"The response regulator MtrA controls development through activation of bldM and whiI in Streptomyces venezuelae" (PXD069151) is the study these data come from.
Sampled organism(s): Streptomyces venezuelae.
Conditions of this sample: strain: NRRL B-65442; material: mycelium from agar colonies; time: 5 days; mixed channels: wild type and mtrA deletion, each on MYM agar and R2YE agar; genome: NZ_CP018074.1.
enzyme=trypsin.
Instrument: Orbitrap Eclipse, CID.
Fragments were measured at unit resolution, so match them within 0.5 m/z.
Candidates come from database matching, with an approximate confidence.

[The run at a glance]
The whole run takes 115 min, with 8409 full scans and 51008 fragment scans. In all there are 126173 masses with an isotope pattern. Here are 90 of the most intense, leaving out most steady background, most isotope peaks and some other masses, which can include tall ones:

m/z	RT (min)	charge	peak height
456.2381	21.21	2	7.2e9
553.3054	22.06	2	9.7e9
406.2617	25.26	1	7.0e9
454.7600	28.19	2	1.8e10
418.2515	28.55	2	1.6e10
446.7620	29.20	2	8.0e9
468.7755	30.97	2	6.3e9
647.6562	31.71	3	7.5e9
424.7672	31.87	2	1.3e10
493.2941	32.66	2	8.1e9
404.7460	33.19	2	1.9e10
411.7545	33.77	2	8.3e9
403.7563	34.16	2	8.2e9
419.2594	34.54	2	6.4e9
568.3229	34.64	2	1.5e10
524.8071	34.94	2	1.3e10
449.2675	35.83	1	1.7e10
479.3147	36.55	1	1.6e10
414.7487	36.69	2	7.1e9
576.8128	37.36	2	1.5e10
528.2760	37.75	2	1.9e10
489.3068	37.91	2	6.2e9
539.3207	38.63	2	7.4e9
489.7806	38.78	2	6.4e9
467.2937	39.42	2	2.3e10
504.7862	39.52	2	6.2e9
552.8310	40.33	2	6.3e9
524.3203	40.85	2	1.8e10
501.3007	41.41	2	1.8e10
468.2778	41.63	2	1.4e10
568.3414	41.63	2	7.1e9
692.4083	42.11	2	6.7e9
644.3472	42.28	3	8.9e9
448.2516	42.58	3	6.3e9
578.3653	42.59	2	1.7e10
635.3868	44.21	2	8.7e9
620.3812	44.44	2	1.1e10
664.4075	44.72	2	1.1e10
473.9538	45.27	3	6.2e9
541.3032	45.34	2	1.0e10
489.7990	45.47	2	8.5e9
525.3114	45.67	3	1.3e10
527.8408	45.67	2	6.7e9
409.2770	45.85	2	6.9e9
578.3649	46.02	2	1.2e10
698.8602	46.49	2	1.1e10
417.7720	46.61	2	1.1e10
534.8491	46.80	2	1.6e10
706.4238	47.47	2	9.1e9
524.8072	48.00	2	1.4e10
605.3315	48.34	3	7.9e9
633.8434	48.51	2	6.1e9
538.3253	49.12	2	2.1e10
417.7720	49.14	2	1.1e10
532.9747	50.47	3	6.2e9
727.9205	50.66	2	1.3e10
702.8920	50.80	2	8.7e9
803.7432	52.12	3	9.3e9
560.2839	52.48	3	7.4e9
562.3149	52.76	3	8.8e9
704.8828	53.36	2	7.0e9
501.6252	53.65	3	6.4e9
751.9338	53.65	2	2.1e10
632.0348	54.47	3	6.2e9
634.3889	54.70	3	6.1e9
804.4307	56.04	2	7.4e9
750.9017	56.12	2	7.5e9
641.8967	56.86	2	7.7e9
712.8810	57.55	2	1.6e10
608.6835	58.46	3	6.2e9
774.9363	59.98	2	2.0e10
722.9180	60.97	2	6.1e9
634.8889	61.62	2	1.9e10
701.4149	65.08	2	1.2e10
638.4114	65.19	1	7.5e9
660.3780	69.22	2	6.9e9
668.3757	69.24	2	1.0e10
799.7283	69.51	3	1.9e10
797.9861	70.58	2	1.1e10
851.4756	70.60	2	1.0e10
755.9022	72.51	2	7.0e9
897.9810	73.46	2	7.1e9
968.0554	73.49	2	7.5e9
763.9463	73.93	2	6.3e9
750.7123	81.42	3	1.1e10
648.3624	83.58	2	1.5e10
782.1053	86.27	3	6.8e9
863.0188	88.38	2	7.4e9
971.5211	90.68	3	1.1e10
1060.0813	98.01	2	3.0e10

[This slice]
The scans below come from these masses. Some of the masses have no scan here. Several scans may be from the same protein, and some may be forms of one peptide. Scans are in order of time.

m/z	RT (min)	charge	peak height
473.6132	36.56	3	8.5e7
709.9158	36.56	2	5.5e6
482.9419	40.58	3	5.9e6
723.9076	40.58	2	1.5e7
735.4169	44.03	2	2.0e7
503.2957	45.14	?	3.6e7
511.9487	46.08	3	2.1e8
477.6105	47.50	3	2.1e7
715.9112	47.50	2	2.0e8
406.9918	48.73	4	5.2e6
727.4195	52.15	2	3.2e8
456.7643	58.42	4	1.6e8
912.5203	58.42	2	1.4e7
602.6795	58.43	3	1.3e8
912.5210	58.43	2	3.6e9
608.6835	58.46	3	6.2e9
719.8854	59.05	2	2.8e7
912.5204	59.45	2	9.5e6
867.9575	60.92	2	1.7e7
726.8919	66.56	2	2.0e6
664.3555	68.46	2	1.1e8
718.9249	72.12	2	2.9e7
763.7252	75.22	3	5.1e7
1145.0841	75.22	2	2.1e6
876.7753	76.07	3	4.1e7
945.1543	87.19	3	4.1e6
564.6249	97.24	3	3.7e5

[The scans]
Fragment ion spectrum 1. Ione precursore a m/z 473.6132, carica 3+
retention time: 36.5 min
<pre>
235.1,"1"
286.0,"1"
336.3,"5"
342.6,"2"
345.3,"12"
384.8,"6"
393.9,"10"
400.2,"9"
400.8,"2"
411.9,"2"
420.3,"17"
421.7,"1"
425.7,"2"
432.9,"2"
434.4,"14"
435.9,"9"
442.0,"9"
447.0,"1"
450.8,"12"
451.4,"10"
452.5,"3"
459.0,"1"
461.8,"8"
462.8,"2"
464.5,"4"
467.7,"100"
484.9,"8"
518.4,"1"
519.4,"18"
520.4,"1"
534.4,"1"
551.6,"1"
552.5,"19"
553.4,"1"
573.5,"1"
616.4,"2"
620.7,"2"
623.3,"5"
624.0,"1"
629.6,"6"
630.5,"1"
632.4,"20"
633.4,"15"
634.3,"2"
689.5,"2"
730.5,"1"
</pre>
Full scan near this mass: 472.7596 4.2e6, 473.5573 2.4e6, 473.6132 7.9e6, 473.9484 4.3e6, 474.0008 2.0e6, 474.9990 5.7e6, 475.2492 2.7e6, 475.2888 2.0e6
Annotation: 345.3 -> y3++; 384.8 -> y4-H2O++; 393.9 -> y4++; 434.4 -> b5++ or y1-NH3; 442.0 -> y5-H2O++; 450.8 -> y5++; 451.4 -> y1; 452.5 -> y1 isotope; 467.7 -> parent-H2O+++; 484.9 -> b6++; 519.4 -> b2; 520.4 -> b2 isotope; 552.5 -> y2; 553.4 -> y2 isotope; 689.5 -> y3
Best hit: (tmtpro)-VDNPHTK(tmtpro) [0.98]

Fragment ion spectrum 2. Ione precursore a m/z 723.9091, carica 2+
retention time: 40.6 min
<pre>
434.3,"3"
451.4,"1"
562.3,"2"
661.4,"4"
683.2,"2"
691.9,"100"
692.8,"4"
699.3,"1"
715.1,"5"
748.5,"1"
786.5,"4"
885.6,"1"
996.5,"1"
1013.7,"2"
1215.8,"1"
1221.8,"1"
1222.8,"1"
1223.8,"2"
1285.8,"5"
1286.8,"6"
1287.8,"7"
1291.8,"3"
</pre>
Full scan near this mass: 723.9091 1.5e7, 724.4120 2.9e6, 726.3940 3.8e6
Annotation: 451.4 -> y1; 562.3 -> b2; 661.4 -> b3; 715.1 -> parent-H2O++; 748.5 -> b4; 786.5 -> y4
Best hit: (tmtpro)-EQVSTM(ox)K(tmtpro) [0.90]

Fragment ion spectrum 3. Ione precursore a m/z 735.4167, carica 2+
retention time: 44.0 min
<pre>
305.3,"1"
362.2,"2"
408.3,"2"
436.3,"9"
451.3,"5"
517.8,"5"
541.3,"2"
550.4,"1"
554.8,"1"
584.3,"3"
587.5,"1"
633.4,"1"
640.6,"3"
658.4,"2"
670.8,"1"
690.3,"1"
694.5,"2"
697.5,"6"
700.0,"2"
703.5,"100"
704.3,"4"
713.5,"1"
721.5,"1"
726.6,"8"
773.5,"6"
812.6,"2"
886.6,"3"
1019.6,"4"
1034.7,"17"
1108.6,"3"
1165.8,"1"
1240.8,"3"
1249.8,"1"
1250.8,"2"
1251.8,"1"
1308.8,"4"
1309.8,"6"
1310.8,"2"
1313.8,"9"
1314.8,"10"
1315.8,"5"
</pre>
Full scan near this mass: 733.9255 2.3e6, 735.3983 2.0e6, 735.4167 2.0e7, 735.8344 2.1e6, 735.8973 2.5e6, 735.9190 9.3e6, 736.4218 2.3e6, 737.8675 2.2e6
Annotation: 362.2 -> b1; 451.3 -> y1; 550.4 -> y2; 658.4 -> b4; 697.5 -> y3; 726.6 -> parent-H2O++; 773.5 -> b5; 1019.6 -> b7; 1108.6 -> y7
Best hit: (tmtpro)-GPQADM(ox)VK(tmtpro) [0.90]

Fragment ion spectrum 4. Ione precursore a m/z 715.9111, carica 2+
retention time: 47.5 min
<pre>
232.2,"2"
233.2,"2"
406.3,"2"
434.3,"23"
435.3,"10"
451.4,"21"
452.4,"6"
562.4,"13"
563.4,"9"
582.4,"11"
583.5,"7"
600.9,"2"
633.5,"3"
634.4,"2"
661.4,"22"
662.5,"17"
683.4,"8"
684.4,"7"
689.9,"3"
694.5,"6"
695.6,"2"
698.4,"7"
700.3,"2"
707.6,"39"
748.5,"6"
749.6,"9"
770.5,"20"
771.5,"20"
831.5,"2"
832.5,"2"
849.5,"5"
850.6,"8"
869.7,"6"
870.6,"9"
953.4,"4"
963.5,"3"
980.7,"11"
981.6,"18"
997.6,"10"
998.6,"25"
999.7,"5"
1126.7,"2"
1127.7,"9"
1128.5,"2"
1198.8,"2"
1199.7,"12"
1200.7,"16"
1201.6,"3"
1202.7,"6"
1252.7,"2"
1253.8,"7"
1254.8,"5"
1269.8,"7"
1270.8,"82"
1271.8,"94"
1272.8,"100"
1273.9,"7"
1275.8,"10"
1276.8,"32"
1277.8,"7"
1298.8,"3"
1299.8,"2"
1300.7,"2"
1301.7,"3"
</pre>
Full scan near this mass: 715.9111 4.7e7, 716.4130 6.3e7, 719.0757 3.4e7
Compared with scan 2, this peptide measures about 16.00 Da lighter. Recurring here: that scan's b2, b3, b4 and y1. Moved by the same mass: that scan's y4 to 770.5.
Annotation: 406.3 -> a1; 434.3 -> b1; 451.4 -> y1; 452.4 -> y1 isotope; 562.4 -> b2; 582.4 -> y2; 633.5 -> a3; 661.4 -> b3; 683.4 -> y3; 748.5 -> b4; 770.5 -> y4; 831.5 -> b5-H2O; 849.5 -> b5; 869.7 -> y5; 963.5 -> b6-NH3; 980.7 -> b6; 997.6 -> y6
Best hit: (tmtpro)-EQVSTMK(tmtpro) [0.99]

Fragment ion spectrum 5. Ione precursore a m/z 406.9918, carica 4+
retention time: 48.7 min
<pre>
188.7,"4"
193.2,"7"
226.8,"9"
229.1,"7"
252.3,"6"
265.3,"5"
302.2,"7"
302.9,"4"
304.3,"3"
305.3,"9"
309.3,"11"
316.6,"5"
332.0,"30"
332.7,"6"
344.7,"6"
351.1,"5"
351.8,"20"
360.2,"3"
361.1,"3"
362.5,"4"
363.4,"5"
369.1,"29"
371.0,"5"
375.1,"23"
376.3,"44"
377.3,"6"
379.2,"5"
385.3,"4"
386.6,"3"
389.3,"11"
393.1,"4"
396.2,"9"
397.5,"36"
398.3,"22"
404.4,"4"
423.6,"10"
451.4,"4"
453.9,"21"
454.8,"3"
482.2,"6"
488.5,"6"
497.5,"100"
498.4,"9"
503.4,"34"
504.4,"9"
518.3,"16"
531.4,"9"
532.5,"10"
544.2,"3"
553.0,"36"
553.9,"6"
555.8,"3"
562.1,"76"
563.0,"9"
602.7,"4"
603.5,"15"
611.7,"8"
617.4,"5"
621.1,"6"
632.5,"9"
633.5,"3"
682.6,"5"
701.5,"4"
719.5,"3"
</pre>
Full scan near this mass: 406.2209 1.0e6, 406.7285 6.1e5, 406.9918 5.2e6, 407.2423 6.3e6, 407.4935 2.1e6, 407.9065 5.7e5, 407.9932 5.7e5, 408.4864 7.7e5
Annotation: 332.0 -> y8+++; 375.1 -> y9+++; 376.3 -> a1; 385.3 -> y3; 397.5 -> y6++; 404.4 -> b1; 453.9 -> y7++; 497.5 -> y8++; 503.4 -> b2; 504.4 -> b2 isotope; 562.1 -> y9++; 611.7 -> y10++ or b8-H2O++; 632.5 -> b3; 633.5 -> b3 isotope; 719.5 -> b4
Best hit: (tmtpro)-VVESLDRHPLR [0.90]

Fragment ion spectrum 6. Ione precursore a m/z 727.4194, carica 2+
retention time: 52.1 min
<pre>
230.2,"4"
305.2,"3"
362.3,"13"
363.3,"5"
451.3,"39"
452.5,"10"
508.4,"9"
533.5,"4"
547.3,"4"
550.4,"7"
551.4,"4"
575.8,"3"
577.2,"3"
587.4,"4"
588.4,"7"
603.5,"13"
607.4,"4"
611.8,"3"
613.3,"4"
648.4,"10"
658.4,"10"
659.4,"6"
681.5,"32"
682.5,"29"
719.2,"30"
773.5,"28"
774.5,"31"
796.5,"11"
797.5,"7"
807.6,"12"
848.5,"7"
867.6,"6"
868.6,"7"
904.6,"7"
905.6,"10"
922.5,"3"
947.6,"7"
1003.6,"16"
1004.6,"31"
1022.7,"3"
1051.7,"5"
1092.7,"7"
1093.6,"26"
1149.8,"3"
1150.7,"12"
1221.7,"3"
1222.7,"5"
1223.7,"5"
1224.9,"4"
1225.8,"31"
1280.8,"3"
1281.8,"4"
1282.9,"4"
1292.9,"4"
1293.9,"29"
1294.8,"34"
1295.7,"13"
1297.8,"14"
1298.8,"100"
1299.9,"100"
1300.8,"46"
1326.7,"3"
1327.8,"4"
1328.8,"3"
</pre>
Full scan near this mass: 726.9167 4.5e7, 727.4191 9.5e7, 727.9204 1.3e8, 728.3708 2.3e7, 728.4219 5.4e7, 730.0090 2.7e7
Relative to scan 3, this peptide measures about 15.99 Da lighter. The peaks in common include that scan's b1, b4, b5, y1 and y2. Moved by the same mass: that scan's b7 to 1003.6, y3 to 681.5, y7 to 1092.7.
Annotation: 362.3 -> b1; 451.3 -> y1; 452.5 -> y1 isotope; 533.5 -> y2-NH3; 550.4 -> y2; 551.4 -> y2 isotope; 587.4 -> b3; 658.4 -> b4; 681.5 -> y3; 773.5 -> b5; 796.5 -> y4; 797.5 -> y4 isotope; 867.6 -> y5; 904.6 -> b6; 1003.6 -> b7; 1092.7 -> y7
Best hit: (tmtpro)-GPQADMVK(tmtpro) [0.99]

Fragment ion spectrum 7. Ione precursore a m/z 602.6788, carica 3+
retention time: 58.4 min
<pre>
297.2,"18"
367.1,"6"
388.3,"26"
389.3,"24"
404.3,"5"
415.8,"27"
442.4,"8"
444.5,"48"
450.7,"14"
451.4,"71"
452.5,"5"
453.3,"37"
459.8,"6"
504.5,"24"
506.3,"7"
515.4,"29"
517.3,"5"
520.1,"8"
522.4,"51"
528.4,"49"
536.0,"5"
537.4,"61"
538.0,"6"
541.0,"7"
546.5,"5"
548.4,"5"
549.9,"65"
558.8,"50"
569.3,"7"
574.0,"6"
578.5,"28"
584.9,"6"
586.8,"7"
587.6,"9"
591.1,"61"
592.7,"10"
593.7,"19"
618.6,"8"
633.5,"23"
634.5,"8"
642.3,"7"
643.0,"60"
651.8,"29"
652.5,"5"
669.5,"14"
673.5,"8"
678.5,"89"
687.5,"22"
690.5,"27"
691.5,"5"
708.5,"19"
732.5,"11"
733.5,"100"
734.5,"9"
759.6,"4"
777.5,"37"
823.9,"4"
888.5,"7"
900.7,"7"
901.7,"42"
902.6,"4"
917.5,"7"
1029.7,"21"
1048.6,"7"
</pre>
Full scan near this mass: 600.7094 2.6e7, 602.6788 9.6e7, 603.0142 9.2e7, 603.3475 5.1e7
Annotation: 404.3 -> b1; 442.4 -> b6-H2O++; 451.4 -> y1; 452.5 -> y1 isotope; 453.3 -> y6++; 504.5 -> y2-H2O; 515.4 -> b7++; 517.3 -> b2; 522.4 -> y2; 537.4 -> y8++; 541.0 -> b8-H2O++; 549.9 -> b8++; 578.5 -> b9++; 618.6 -> b3; 633.5 -> y3-H2O; 643.0 -> b10++; 669.5 -> b11-H2O++; 678.5 -> b11++; 690.5 -> y4-H2O; 708.5 -> y4; 733.5 -> b4; 734.5 -> b4 isotope; 759.6 -> y5-H2O; 777.5 -> y5; 901.7 -> b6; 902.6 -> b6 isotope; 1029.7 -> b7
Best hit: (tmtpro)-VLTDPAQS(-h2o)GEAK(tmtpro) [0.80]; else (tmtpro)-VLTDPAQSGE(-h2o)AK(tmtpro) [0.05]

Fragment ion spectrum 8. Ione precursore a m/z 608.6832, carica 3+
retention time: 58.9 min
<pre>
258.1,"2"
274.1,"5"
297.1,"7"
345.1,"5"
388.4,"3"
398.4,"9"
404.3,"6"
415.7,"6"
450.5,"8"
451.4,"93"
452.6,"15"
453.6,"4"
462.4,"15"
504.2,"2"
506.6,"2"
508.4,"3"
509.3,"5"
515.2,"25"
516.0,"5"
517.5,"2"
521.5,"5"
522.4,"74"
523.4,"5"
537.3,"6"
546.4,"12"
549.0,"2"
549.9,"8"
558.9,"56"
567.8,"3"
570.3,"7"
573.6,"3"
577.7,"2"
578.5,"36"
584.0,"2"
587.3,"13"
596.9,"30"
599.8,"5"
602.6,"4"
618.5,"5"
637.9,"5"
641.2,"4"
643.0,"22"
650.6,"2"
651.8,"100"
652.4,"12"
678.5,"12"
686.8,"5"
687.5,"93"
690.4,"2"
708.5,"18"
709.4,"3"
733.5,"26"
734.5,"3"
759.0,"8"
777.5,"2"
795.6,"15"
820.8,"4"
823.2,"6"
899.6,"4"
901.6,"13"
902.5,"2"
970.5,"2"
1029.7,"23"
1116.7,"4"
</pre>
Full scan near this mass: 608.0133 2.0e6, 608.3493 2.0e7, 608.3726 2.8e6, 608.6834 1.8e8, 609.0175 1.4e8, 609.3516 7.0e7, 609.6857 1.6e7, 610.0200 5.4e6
Annotation: 398.4 -> y5++; 404.3 -> b1; 451.4 -> y1; 462.4 -> y6++; 515.2 -> b7++; 517.5 -> b2; 522.4 -> y2; 523.4 -> y2 isotope; 546.4 -> y8++; 549.9 -> b8-H2O++; 558.9 -> b8++; 578.5 -> b9-H2O++; 587.3 -> b9++; 618.5 -> b3; 643.0 -> b10-H2O++; 651.8 -> b10++; 678.5 -> b11-H2O++; 687.5 -> b11++; 708.5 -> y4; 709.4 -> y4 isotope; 733.5 -> b4; 734.5 -> b4 isotope; 777.5 -> y5-H2O; 795.6 -> y5; 901.6 -> b6; 902.5 -> b6 isotope; 1029.7 -> b7; 1116.7 -> b8
Best hit: (tmtpro)-VLTDPAQSGEAK(tmtpro) [0.99]

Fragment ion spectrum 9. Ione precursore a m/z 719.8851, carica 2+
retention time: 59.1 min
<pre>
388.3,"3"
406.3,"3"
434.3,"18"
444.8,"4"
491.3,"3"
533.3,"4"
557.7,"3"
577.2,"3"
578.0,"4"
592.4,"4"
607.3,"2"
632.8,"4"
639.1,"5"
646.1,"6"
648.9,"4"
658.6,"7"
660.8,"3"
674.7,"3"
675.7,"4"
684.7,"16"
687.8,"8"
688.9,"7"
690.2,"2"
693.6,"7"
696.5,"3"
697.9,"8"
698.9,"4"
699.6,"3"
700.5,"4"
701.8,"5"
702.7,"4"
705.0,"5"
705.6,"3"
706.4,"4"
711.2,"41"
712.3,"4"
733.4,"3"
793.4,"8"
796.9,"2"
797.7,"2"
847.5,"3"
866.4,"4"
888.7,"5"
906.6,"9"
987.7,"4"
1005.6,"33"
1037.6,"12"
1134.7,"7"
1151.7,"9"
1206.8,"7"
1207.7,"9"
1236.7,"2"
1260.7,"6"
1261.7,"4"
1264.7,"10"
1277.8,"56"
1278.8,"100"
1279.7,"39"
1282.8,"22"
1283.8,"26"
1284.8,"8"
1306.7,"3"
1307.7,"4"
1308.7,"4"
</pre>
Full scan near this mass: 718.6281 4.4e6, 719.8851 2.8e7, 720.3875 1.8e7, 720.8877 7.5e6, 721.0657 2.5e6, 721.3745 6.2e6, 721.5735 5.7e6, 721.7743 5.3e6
Annotation: 406.3 -> a1; 434.3 -> b1; 491.3 -> b2; 533.3 -> y4; 592.4 -> b3; 706.4 -> b4; 711.2 -> parent-H2O++; 733.4 -> y6; 793.4 -> b5; 847.5 -> y7; 906.6 -> b6; 987.7 -> y9-H2O; 1005.6 -> y9; 1037.6 -> b7; 1134.7 -> b8-NH3; 1151.7 -> b8; 1236.7 -> a9; 1264.7 -> b9
Best hit: (tmtpro)-EGTNSLMNLR [0.99]

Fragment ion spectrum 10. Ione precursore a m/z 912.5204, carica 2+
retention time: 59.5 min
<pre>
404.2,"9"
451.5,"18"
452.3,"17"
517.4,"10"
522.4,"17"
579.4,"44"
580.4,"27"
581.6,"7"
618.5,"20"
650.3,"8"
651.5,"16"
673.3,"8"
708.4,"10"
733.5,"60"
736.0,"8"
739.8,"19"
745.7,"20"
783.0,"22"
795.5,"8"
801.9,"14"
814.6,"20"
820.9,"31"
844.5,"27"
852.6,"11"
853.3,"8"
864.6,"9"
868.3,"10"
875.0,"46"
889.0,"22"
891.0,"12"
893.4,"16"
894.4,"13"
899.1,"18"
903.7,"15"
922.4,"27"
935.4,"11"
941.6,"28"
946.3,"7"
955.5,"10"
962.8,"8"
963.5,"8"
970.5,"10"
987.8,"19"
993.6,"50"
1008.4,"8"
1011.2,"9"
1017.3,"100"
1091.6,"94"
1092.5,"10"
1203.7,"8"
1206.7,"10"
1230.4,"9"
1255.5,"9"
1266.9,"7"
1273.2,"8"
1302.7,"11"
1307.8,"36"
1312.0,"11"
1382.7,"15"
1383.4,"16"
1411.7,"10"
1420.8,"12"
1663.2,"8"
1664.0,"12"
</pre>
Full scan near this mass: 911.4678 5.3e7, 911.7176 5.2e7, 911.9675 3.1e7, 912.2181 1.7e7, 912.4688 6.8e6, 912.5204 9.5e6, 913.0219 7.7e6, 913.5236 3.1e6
The same neutral mass as scan 8, in a different charge state. The peaks in common include that scan's b2, b3, b4, y1, y2, y4 and y5.
Annotation: 451.5 -> y1; 517.4 -> b2; 522.4 -> y2; 618.5 -> b3; 651.5 -> y3; 708.4 -> y4; 733.5 -> b4; 795.5 -> y5; 903.7 -> parent-H2O++; 1091.6 -> y8; 1092.5 -> y8 isotope; 1206.7 -> y9; 1302.7 -> b10; 1307.8 -> y10; 1420.8 -> y11
Best hit: (tmtpro)-VLTDPAQSGEAK(tmtpro) [0.99]

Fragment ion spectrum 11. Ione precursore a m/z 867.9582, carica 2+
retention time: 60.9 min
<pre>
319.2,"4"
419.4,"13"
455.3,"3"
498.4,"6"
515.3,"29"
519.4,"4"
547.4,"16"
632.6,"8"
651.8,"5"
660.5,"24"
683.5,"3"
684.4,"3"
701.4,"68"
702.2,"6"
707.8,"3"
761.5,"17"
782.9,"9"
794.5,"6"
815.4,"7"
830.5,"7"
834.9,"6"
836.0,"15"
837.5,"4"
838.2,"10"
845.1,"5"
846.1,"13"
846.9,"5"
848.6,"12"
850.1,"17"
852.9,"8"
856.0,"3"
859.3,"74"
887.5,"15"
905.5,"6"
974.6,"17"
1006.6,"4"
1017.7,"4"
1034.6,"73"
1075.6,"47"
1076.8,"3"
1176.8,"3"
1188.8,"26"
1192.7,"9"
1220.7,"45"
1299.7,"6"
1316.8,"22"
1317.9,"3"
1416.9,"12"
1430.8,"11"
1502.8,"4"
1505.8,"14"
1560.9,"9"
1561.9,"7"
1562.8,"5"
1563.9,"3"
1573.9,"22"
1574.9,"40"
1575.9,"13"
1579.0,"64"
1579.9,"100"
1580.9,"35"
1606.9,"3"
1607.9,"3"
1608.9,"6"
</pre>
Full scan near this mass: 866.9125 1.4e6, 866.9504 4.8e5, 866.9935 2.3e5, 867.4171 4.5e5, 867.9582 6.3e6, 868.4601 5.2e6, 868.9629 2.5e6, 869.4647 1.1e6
Annotation: 319.2 -> y3; 419.4 -> b1; 498.4 -> y5-NH3; 515.3 -> y5; 519.4 -> a2; 547.4 -> b2; 632.6 -> a3; 660.5 -> b3; 683.5 -> y6-H2O; 684.4 -> y6-NH3; 701.4 -> y6; 761.5 -> b4; 848.6 -> b5; 859.3 -> parent-H2O++; 887.5 -> y8; 905.5 -> b6; 974.6 -> y9; 1006.6 -> a7; 1017.7 -> b7-NH3; 1034.6 -> b7; 1075.6 -> y10; 1076.8 -> y10 isotope; 1188.8 -> y11; 1192.7 -> a8; 1220.7 -> b8; 1316.8 -> y12; 1416.9 -> b10; 1560.9 -> b12; 1561.9 -> b12 isotope
Best hit: (tmtpro)-NQITSGEWPVGSR [0.99]

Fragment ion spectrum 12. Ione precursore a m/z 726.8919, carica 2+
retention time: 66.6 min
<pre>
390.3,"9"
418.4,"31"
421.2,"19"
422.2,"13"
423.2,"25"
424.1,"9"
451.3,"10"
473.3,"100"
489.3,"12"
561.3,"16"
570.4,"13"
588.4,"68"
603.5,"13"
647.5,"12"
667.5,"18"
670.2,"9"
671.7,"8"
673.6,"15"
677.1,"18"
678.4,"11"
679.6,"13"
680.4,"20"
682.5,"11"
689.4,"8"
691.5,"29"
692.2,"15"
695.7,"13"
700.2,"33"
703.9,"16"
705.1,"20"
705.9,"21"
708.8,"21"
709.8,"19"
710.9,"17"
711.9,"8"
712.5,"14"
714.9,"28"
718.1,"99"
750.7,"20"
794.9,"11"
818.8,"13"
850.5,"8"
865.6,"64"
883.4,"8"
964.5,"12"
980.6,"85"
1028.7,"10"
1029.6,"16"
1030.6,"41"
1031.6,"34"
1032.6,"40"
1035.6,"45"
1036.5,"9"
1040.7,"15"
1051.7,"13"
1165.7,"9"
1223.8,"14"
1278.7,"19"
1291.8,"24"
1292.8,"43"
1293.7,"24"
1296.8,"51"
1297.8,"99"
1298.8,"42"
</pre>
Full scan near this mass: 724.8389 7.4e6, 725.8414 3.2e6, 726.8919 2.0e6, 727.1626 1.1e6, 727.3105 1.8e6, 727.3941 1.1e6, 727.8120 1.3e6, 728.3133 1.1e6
Annotation: 390.3 -> a1; 418.4 -> b1; 473.3 -> y4; 489.3 -> b2; 570.4 -> y5-H2O; 588.4 -> y5; 603.5 -> b3; 718.1 -> parent-H2O++; 850.5 -> y7; 865.6 -> b5; 964.5 -> y8; 980.6 -> b6; 1035.6 -> y9; 1036.5 -> y9 isotope; 1051.7 -> b7; 1165.7 -> b8; 1278.7 -> b9
Best hit: (tmtpro)-LANFDDANLR [0.99]

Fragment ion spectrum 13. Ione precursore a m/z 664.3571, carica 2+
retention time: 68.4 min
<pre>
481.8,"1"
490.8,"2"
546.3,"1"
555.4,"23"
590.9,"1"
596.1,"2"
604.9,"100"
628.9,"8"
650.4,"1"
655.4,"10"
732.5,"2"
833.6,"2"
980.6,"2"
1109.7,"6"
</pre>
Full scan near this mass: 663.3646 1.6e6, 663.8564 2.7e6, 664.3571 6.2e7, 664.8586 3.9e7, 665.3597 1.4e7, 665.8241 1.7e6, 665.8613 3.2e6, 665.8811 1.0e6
Annotation: 655.4 -> parent-H2O++; 732.5 -> b5; 833.6 -> b6; 980.6 -> b7; 1109.7 -> b8
Best hit: (tmtpro)-AVAGETFEVT [0.90]

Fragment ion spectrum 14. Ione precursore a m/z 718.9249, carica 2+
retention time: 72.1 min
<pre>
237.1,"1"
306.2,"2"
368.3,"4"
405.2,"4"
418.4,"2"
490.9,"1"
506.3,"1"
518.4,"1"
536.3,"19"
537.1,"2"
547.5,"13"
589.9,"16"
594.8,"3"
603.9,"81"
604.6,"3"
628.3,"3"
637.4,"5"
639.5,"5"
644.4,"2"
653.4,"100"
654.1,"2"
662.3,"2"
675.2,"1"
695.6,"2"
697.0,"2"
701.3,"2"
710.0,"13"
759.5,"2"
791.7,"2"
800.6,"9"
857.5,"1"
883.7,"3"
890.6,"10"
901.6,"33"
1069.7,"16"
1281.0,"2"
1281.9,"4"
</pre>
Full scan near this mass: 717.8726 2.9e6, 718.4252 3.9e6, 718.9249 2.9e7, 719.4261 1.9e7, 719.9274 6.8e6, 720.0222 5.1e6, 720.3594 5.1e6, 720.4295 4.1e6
Annotation: 368.3 -> y3; 418.4 -> b1; 536.3 -> y5; 547.5 -> b2; 603.9 -> b9++; 637.4 -> y6; 644.4 -> b3; 653.4 -> b10++; 710.0 -> parent-H2O++; 800.6 -> b5; 883.7 -> b6-H2O; 890.6 -> y9; 901.6 -> b6; 1069.7 -> b8
Best hit: (tmtpro)-LEPGVTPAHVL [0.99]

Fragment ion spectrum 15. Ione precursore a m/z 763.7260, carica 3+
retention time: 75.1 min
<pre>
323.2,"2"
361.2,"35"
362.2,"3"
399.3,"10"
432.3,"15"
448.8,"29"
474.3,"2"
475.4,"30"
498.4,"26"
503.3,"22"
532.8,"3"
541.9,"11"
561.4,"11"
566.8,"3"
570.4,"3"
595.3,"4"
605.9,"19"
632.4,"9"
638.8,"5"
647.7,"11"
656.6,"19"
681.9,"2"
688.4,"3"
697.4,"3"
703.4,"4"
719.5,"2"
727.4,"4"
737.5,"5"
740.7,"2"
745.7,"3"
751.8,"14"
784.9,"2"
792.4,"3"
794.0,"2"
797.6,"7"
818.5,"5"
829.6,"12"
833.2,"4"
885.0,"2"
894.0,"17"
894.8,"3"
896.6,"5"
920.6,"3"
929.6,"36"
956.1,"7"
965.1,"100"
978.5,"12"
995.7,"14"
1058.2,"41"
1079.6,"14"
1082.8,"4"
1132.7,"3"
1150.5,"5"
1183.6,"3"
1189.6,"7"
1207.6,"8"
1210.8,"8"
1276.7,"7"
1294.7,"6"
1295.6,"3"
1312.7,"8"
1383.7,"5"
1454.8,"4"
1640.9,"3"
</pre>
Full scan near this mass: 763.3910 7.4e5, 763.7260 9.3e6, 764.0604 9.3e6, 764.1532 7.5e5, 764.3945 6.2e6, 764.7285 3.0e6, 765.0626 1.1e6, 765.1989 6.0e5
Annotation: 361.2 -> y2; 399.3 -> b5++; 432.3 -> y3; 448.8 -> b6++; 475.4 -> b2; 498.4 -> b7++; 503.3 -> y4; 541.9 -> b8++; 561.4 -> b9-H2O++; 566.8 -> y10-H2O++; 570.4 -> b9++; 595.3 -> y11-H2O++; 605.9 -> b10++; 632.4 -> y5; 638.8 -> y12-H2O++; 647.7 -> b11-H2O++ or y12++; 656.6 -> b11++; 688.4 -> y13-H2O++; 697.4 -> y13++; 703.4 -> y6; 784.9 -> b13-H2O++; 794.0 -> b13++; 797.6 -> b5; 818.5 -> y7; 829.6 -> b14++; 885.0 -> b15-H2O++; 894.0 -> b15++; 896.6 -> b6; 920.6 -> b16-H2O++; 929.6 -> b16++; 965.1 -> b17++; 978.5 -> y8; 995.7 -> b7; 1058.2 -> b18++; 1079.6 -> y9; 1082.8 -> b8; 1150.5 -> y10; 1189.6 -> y11-H2O; 1207.6 -> y11; 1210.8 -> b10; 1294.7 -> y12; 1295.6 -> y12 isotope; 1454.8 -> b12-NH3; 1640.9 -> b14-NH3
Best hit: (tmtpro)-GLPPQVVSGATC(cam)DAEAAWR [0.99]

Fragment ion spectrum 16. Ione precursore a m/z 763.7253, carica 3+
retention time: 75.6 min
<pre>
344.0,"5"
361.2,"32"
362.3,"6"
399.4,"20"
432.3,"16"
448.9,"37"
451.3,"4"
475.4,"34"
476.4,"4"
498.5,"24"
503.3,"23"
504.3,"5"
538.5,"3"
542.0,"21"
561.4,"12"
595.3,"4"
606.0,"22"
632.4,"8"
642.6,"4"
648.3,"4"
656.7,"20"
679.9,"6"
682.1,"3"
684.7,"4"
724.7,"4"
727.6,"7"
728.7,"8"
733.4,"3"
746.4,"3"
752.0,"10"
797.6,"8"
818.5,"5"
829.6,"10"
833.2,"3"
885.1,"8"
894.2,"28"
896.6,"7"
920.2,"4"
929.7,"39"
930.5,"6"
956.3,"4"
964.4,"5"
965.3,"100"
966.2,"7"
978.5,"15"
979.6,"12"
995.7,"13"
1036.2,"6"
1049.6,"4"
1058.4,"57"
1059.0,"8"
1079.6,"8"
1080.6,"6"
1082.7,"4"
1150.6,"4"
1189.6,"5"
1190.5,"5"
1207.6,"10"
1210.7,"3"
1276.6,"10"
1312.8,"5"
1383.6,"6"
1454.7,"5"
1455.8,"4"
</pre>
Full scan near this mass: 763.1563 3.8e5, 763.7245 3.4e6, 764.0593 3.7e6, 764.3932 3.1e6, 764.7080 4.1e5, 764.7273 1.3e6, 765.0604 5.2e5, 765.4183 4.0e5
The same precursor as scan 15. Recurring here: that scan's y3, y4, y5, y7, y8, y9, y10 and y11.
Annotation: 361.2 -> y2; 399.4 -> b5++; 432.3 -> y3; 448.9 -> b6++; 475.4 -> b2; 476.4 -> b2 isotope; 498.5 -> b7++; 503.3 -> y4; 504.3 -> y4 isotope; 542.0 -> b8++; 561.4 -> b9-H2O++; 595.3 -> y11-H2O++; 606.0 -> b10++; 632.4 -> y5; 656.7 -> b11++; 727.6 -> b12-H2O++; 797.6 -> b5; 818.5 -> y7; 829.6 -> b14++; 885.1 -> b15-H2O++; 894.2 -> b15++; 896.6 -> b6; 929.7 -> b16++; 965.3 -> b17++; 978.5 -> y8; 979.6 -> y8 isotope; 995.7 -> b7; 1058.4 -> b18++; 1079.6 -> y9; 1080.6 -> y9 isotope; 1082.7 -> b8; 1150.6 -> y10; 1189.6 -> y11-H2O; 1207.6 -> y11; 1210.7 -> b10; 1276.6 -> y12-H2O
Best hit: (tmtpro)-GLPPQVVSGATC(cam)DAEAAWR [0.99]

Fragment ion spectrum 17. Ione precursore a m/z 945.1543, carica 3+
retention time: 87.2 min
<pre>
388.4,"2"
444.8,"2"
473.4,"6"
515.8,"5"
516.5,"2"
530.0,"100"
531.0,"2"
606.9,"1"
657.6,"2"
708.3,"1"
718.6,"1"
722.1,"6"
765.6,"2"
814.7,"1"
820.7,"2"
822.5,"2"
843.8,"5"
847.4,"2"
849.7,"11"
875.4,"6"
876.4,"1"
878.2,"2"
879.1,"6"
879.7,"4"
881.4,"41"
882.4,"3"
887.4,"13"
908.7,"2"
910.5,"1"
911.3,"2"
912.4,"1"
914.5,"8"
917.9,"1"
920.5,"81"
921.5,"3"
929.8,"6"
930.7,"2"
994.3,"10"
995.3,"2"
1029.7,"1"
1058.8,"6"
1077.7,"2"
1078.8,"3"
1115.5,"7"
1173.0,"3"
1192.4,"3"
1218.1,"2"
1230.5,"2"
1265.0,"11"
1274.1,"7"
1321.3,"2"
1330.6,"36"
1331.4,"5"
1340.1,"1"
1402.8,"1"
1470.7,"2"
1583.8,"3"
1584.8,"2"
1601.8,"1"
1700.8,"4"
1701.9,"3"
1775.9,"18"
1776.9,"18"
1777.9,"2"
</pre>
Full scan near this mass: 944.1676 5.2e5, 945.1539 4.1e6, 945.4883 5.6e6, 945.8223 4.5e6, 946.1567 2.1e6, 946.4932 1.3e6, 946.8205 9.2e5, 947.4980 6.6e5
Annotation: 444.8 -> b5++; 473.4 -> b6++; 530.0 -> b7++; 657.6 -> b10++; 722.1 -> b11++; 847.4 -> y8; 879.1 -> b14++; 920.5 -> b15-H2O++; 929.8 -> b15++; 994.3 -> b16++; 1077.7 -> y10; 1115.5 -> b18++; 1173.0 -> b19++; 1230.5 -> b20++; 1265.0 -> b21-H2O++ or b21-NH3++; 1330.6 -> b22++; 1775.9 -> y17; 1776.9 -> y17 isotope
Best hit: (tmtpro)-RAQDLGIPGTESNLTEELDDSLVG [0.99]

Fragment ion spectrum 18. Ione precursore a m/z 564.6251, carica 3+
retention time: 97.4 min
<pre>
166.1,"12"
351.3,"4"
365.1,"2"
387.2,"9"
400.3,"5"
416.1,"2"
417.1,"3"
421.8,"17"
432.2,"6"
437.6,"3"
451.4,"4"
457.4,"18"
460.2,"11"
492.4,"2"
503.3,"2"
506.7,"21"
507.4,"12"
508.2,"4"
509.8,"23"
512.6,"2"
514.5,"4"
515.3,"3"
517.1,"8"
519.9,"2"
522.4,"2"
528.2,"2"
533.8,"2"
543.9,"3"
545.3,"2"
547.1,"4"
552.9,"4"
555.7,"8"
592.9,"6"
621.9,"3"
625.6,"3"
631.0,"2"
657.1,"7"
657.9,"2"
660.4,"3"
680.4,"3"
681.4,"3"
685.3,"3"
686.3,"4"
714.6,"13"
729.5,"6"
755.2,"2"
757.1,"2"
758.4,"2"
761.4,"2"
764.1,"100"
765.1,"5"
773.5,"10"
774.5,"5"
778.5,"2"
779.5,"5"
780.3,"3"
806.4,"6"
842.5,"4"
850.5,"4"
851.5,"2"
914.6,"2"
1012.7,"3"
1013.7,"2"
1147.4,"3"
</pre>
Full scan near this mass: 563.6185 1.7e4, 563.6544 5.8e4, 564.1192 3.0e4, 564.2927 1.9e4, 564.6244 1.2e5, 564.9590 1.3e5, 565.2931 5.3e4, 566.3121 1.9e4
Annotation: 166.1 -> y1; 421.8 -> b5++; 451.4 -> y4; 457.4 -> b6++; 506.7 -> b7++; 592.9 -> b9++; 680.4 -> y7; 714.6 -> b12++; 729.5 -> b4; 764.1 -> b13++; 779.5 -> y8; 780.3 -> y8 isotope; 842.5 -> b5; 850.5 -> y9; 851.5 -> y9 isotope; 1012.7 -> b7; 1013.7 -> b7 isotope
Best hit: (tmtpro)-GYGFIAVDGGADVF [0.90]

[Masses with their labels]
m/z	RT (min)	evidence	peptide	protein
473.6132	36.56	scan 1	(tmtpro)-VDNPHTK(tmtpro)	glgE
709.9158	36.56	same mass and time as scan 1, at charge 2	(tmtpro)-VDNPHTK(tmtpro)	glgE
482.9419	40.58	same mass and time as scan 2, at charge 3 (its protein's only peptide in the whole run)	(tmtpro)-EQVSTM(ox)K(tmtpro)	Cell division protein FtsX (A0A5P2AUG1) (rests on one peptide)
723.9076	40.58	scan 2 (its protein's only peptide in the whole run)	(tmtpro)-EQVSTM(ox)K(tmtpro)	Cell division protein FtsX (A0A5P2AUG1) (rests on one peptide)
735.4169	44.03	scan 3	(tmtpro)-GPQADM(ox)VK(tmtpro)	Cold-shock protein (A0A5P2DJD8)
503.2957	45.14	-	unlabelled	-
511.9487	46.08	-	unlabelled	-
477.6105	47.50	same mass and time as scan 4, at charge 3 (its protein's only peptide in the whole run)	(tmtpro)-EQVSTMK(tmtpro)	Cell division protein FtsX (A0A5P2AUG1) (rests on one peptide)
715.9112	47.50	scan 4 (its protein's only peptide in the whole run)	(tmtpro)-EQVSTMK(tmtpro)	Cell division protein FtsX (A0A5P2AUG1) (rests on one peptide)
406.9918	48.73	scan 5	(tmtpro)-VVESLDRHPLR	glgE
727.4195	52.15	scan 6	(tmtpro)-GPQADMVK(tmtpro)	Cold-shock protein (A0A5P2DJD8)
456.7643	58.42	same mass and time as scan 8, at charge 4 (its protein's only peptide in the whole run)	(tmtpro)-VLTDPAQSGEAK(tmtpro)	atpH (rests on one peptide)
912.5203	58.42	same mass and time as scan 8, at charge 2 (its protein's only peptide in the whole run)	(tmtpro)-VLTDPAQSGEAK(tmtpro)	atpH (rests on one peptide)
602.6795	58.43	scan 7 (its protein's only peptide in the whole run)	(tmtpro)-VLTDPAQS(-h2o)GEAK(tmtpro) (site uncertain)	atpH (rests on one peptide)
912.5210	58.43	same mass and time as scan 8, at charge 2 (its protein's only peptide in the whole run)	(tmtpro)-VLTDPAQSGEAK(tmtpro)	atpH (rests on one peptide)
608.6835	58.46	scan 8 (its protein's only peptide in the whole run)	(tmtpro)-VLTDPAQSGEAK(tmtpro)	atpH (rests on one peptide)
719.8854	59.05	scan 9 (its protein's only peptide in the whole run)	(tmtpro)-EGTNSLMNLR	Hydrolase (A0A5P2B4M0) (rests on one peptide)
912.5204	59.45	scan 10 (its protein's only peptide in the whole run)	(tmtpro)-VLTDPAQSGEAK(tmtpro)	atpH (rests on one peptide)
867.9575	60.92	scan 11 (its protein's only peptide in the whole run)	(tmtpro)-NQITSGEWPVGSR	GntR family transcriptional regulator (A0A5P2B1F3) (rests on one peptide)
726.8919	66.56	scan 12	(tmtpro)-LANFDDANLR	whiA
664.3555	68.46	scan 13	(tmtpro)-AVAGETFEVT	glgE
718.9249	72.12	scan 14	(tmtpro)-LEPGVTPAHVL	glgE
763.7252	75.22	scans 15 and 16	(tmtpro)-GLPPQVVSGATC(cam)DAEAAWR	whiA
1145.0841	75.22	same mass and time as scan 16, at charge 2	(tmtpro)-GLPPQVVSGATC(cam)DAEAAWR	whiA
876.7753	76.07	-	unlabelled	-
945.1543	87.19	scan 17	(tmtpro)-RAQDLGIPGTESNLTEELDDSLVG	whiA
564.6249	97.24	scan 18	(tmtpro)-GYGFIAVDGGADVF	Cold-shock protein (A0A5P2DJD8)

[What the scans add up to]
- Scans 1, 5, 13 and 14: 4 peptides of Alpha-1,4-glucan:maltose-1-phosphate maltosyltransferase (glgE, A0A5P2AQ69). These scans cover residues 53-62, 196-206, 415-421 and 671-681 of its 695 residues.
- Scans 3, 6 and 18: 2 peptides of Cold-shock protein (DEJ51_14720, A0A5P2DJD8). These scans cover residues 14-27 and 57-64 of its 68 residues.
- Scans 12, 15, 16 and 17: 3 peptides of Probable cell division protein WhiA (whiA, A0A5P2AXB3). These scans cover residues 113-131, 224-233 and 306-329 of its 329 residues.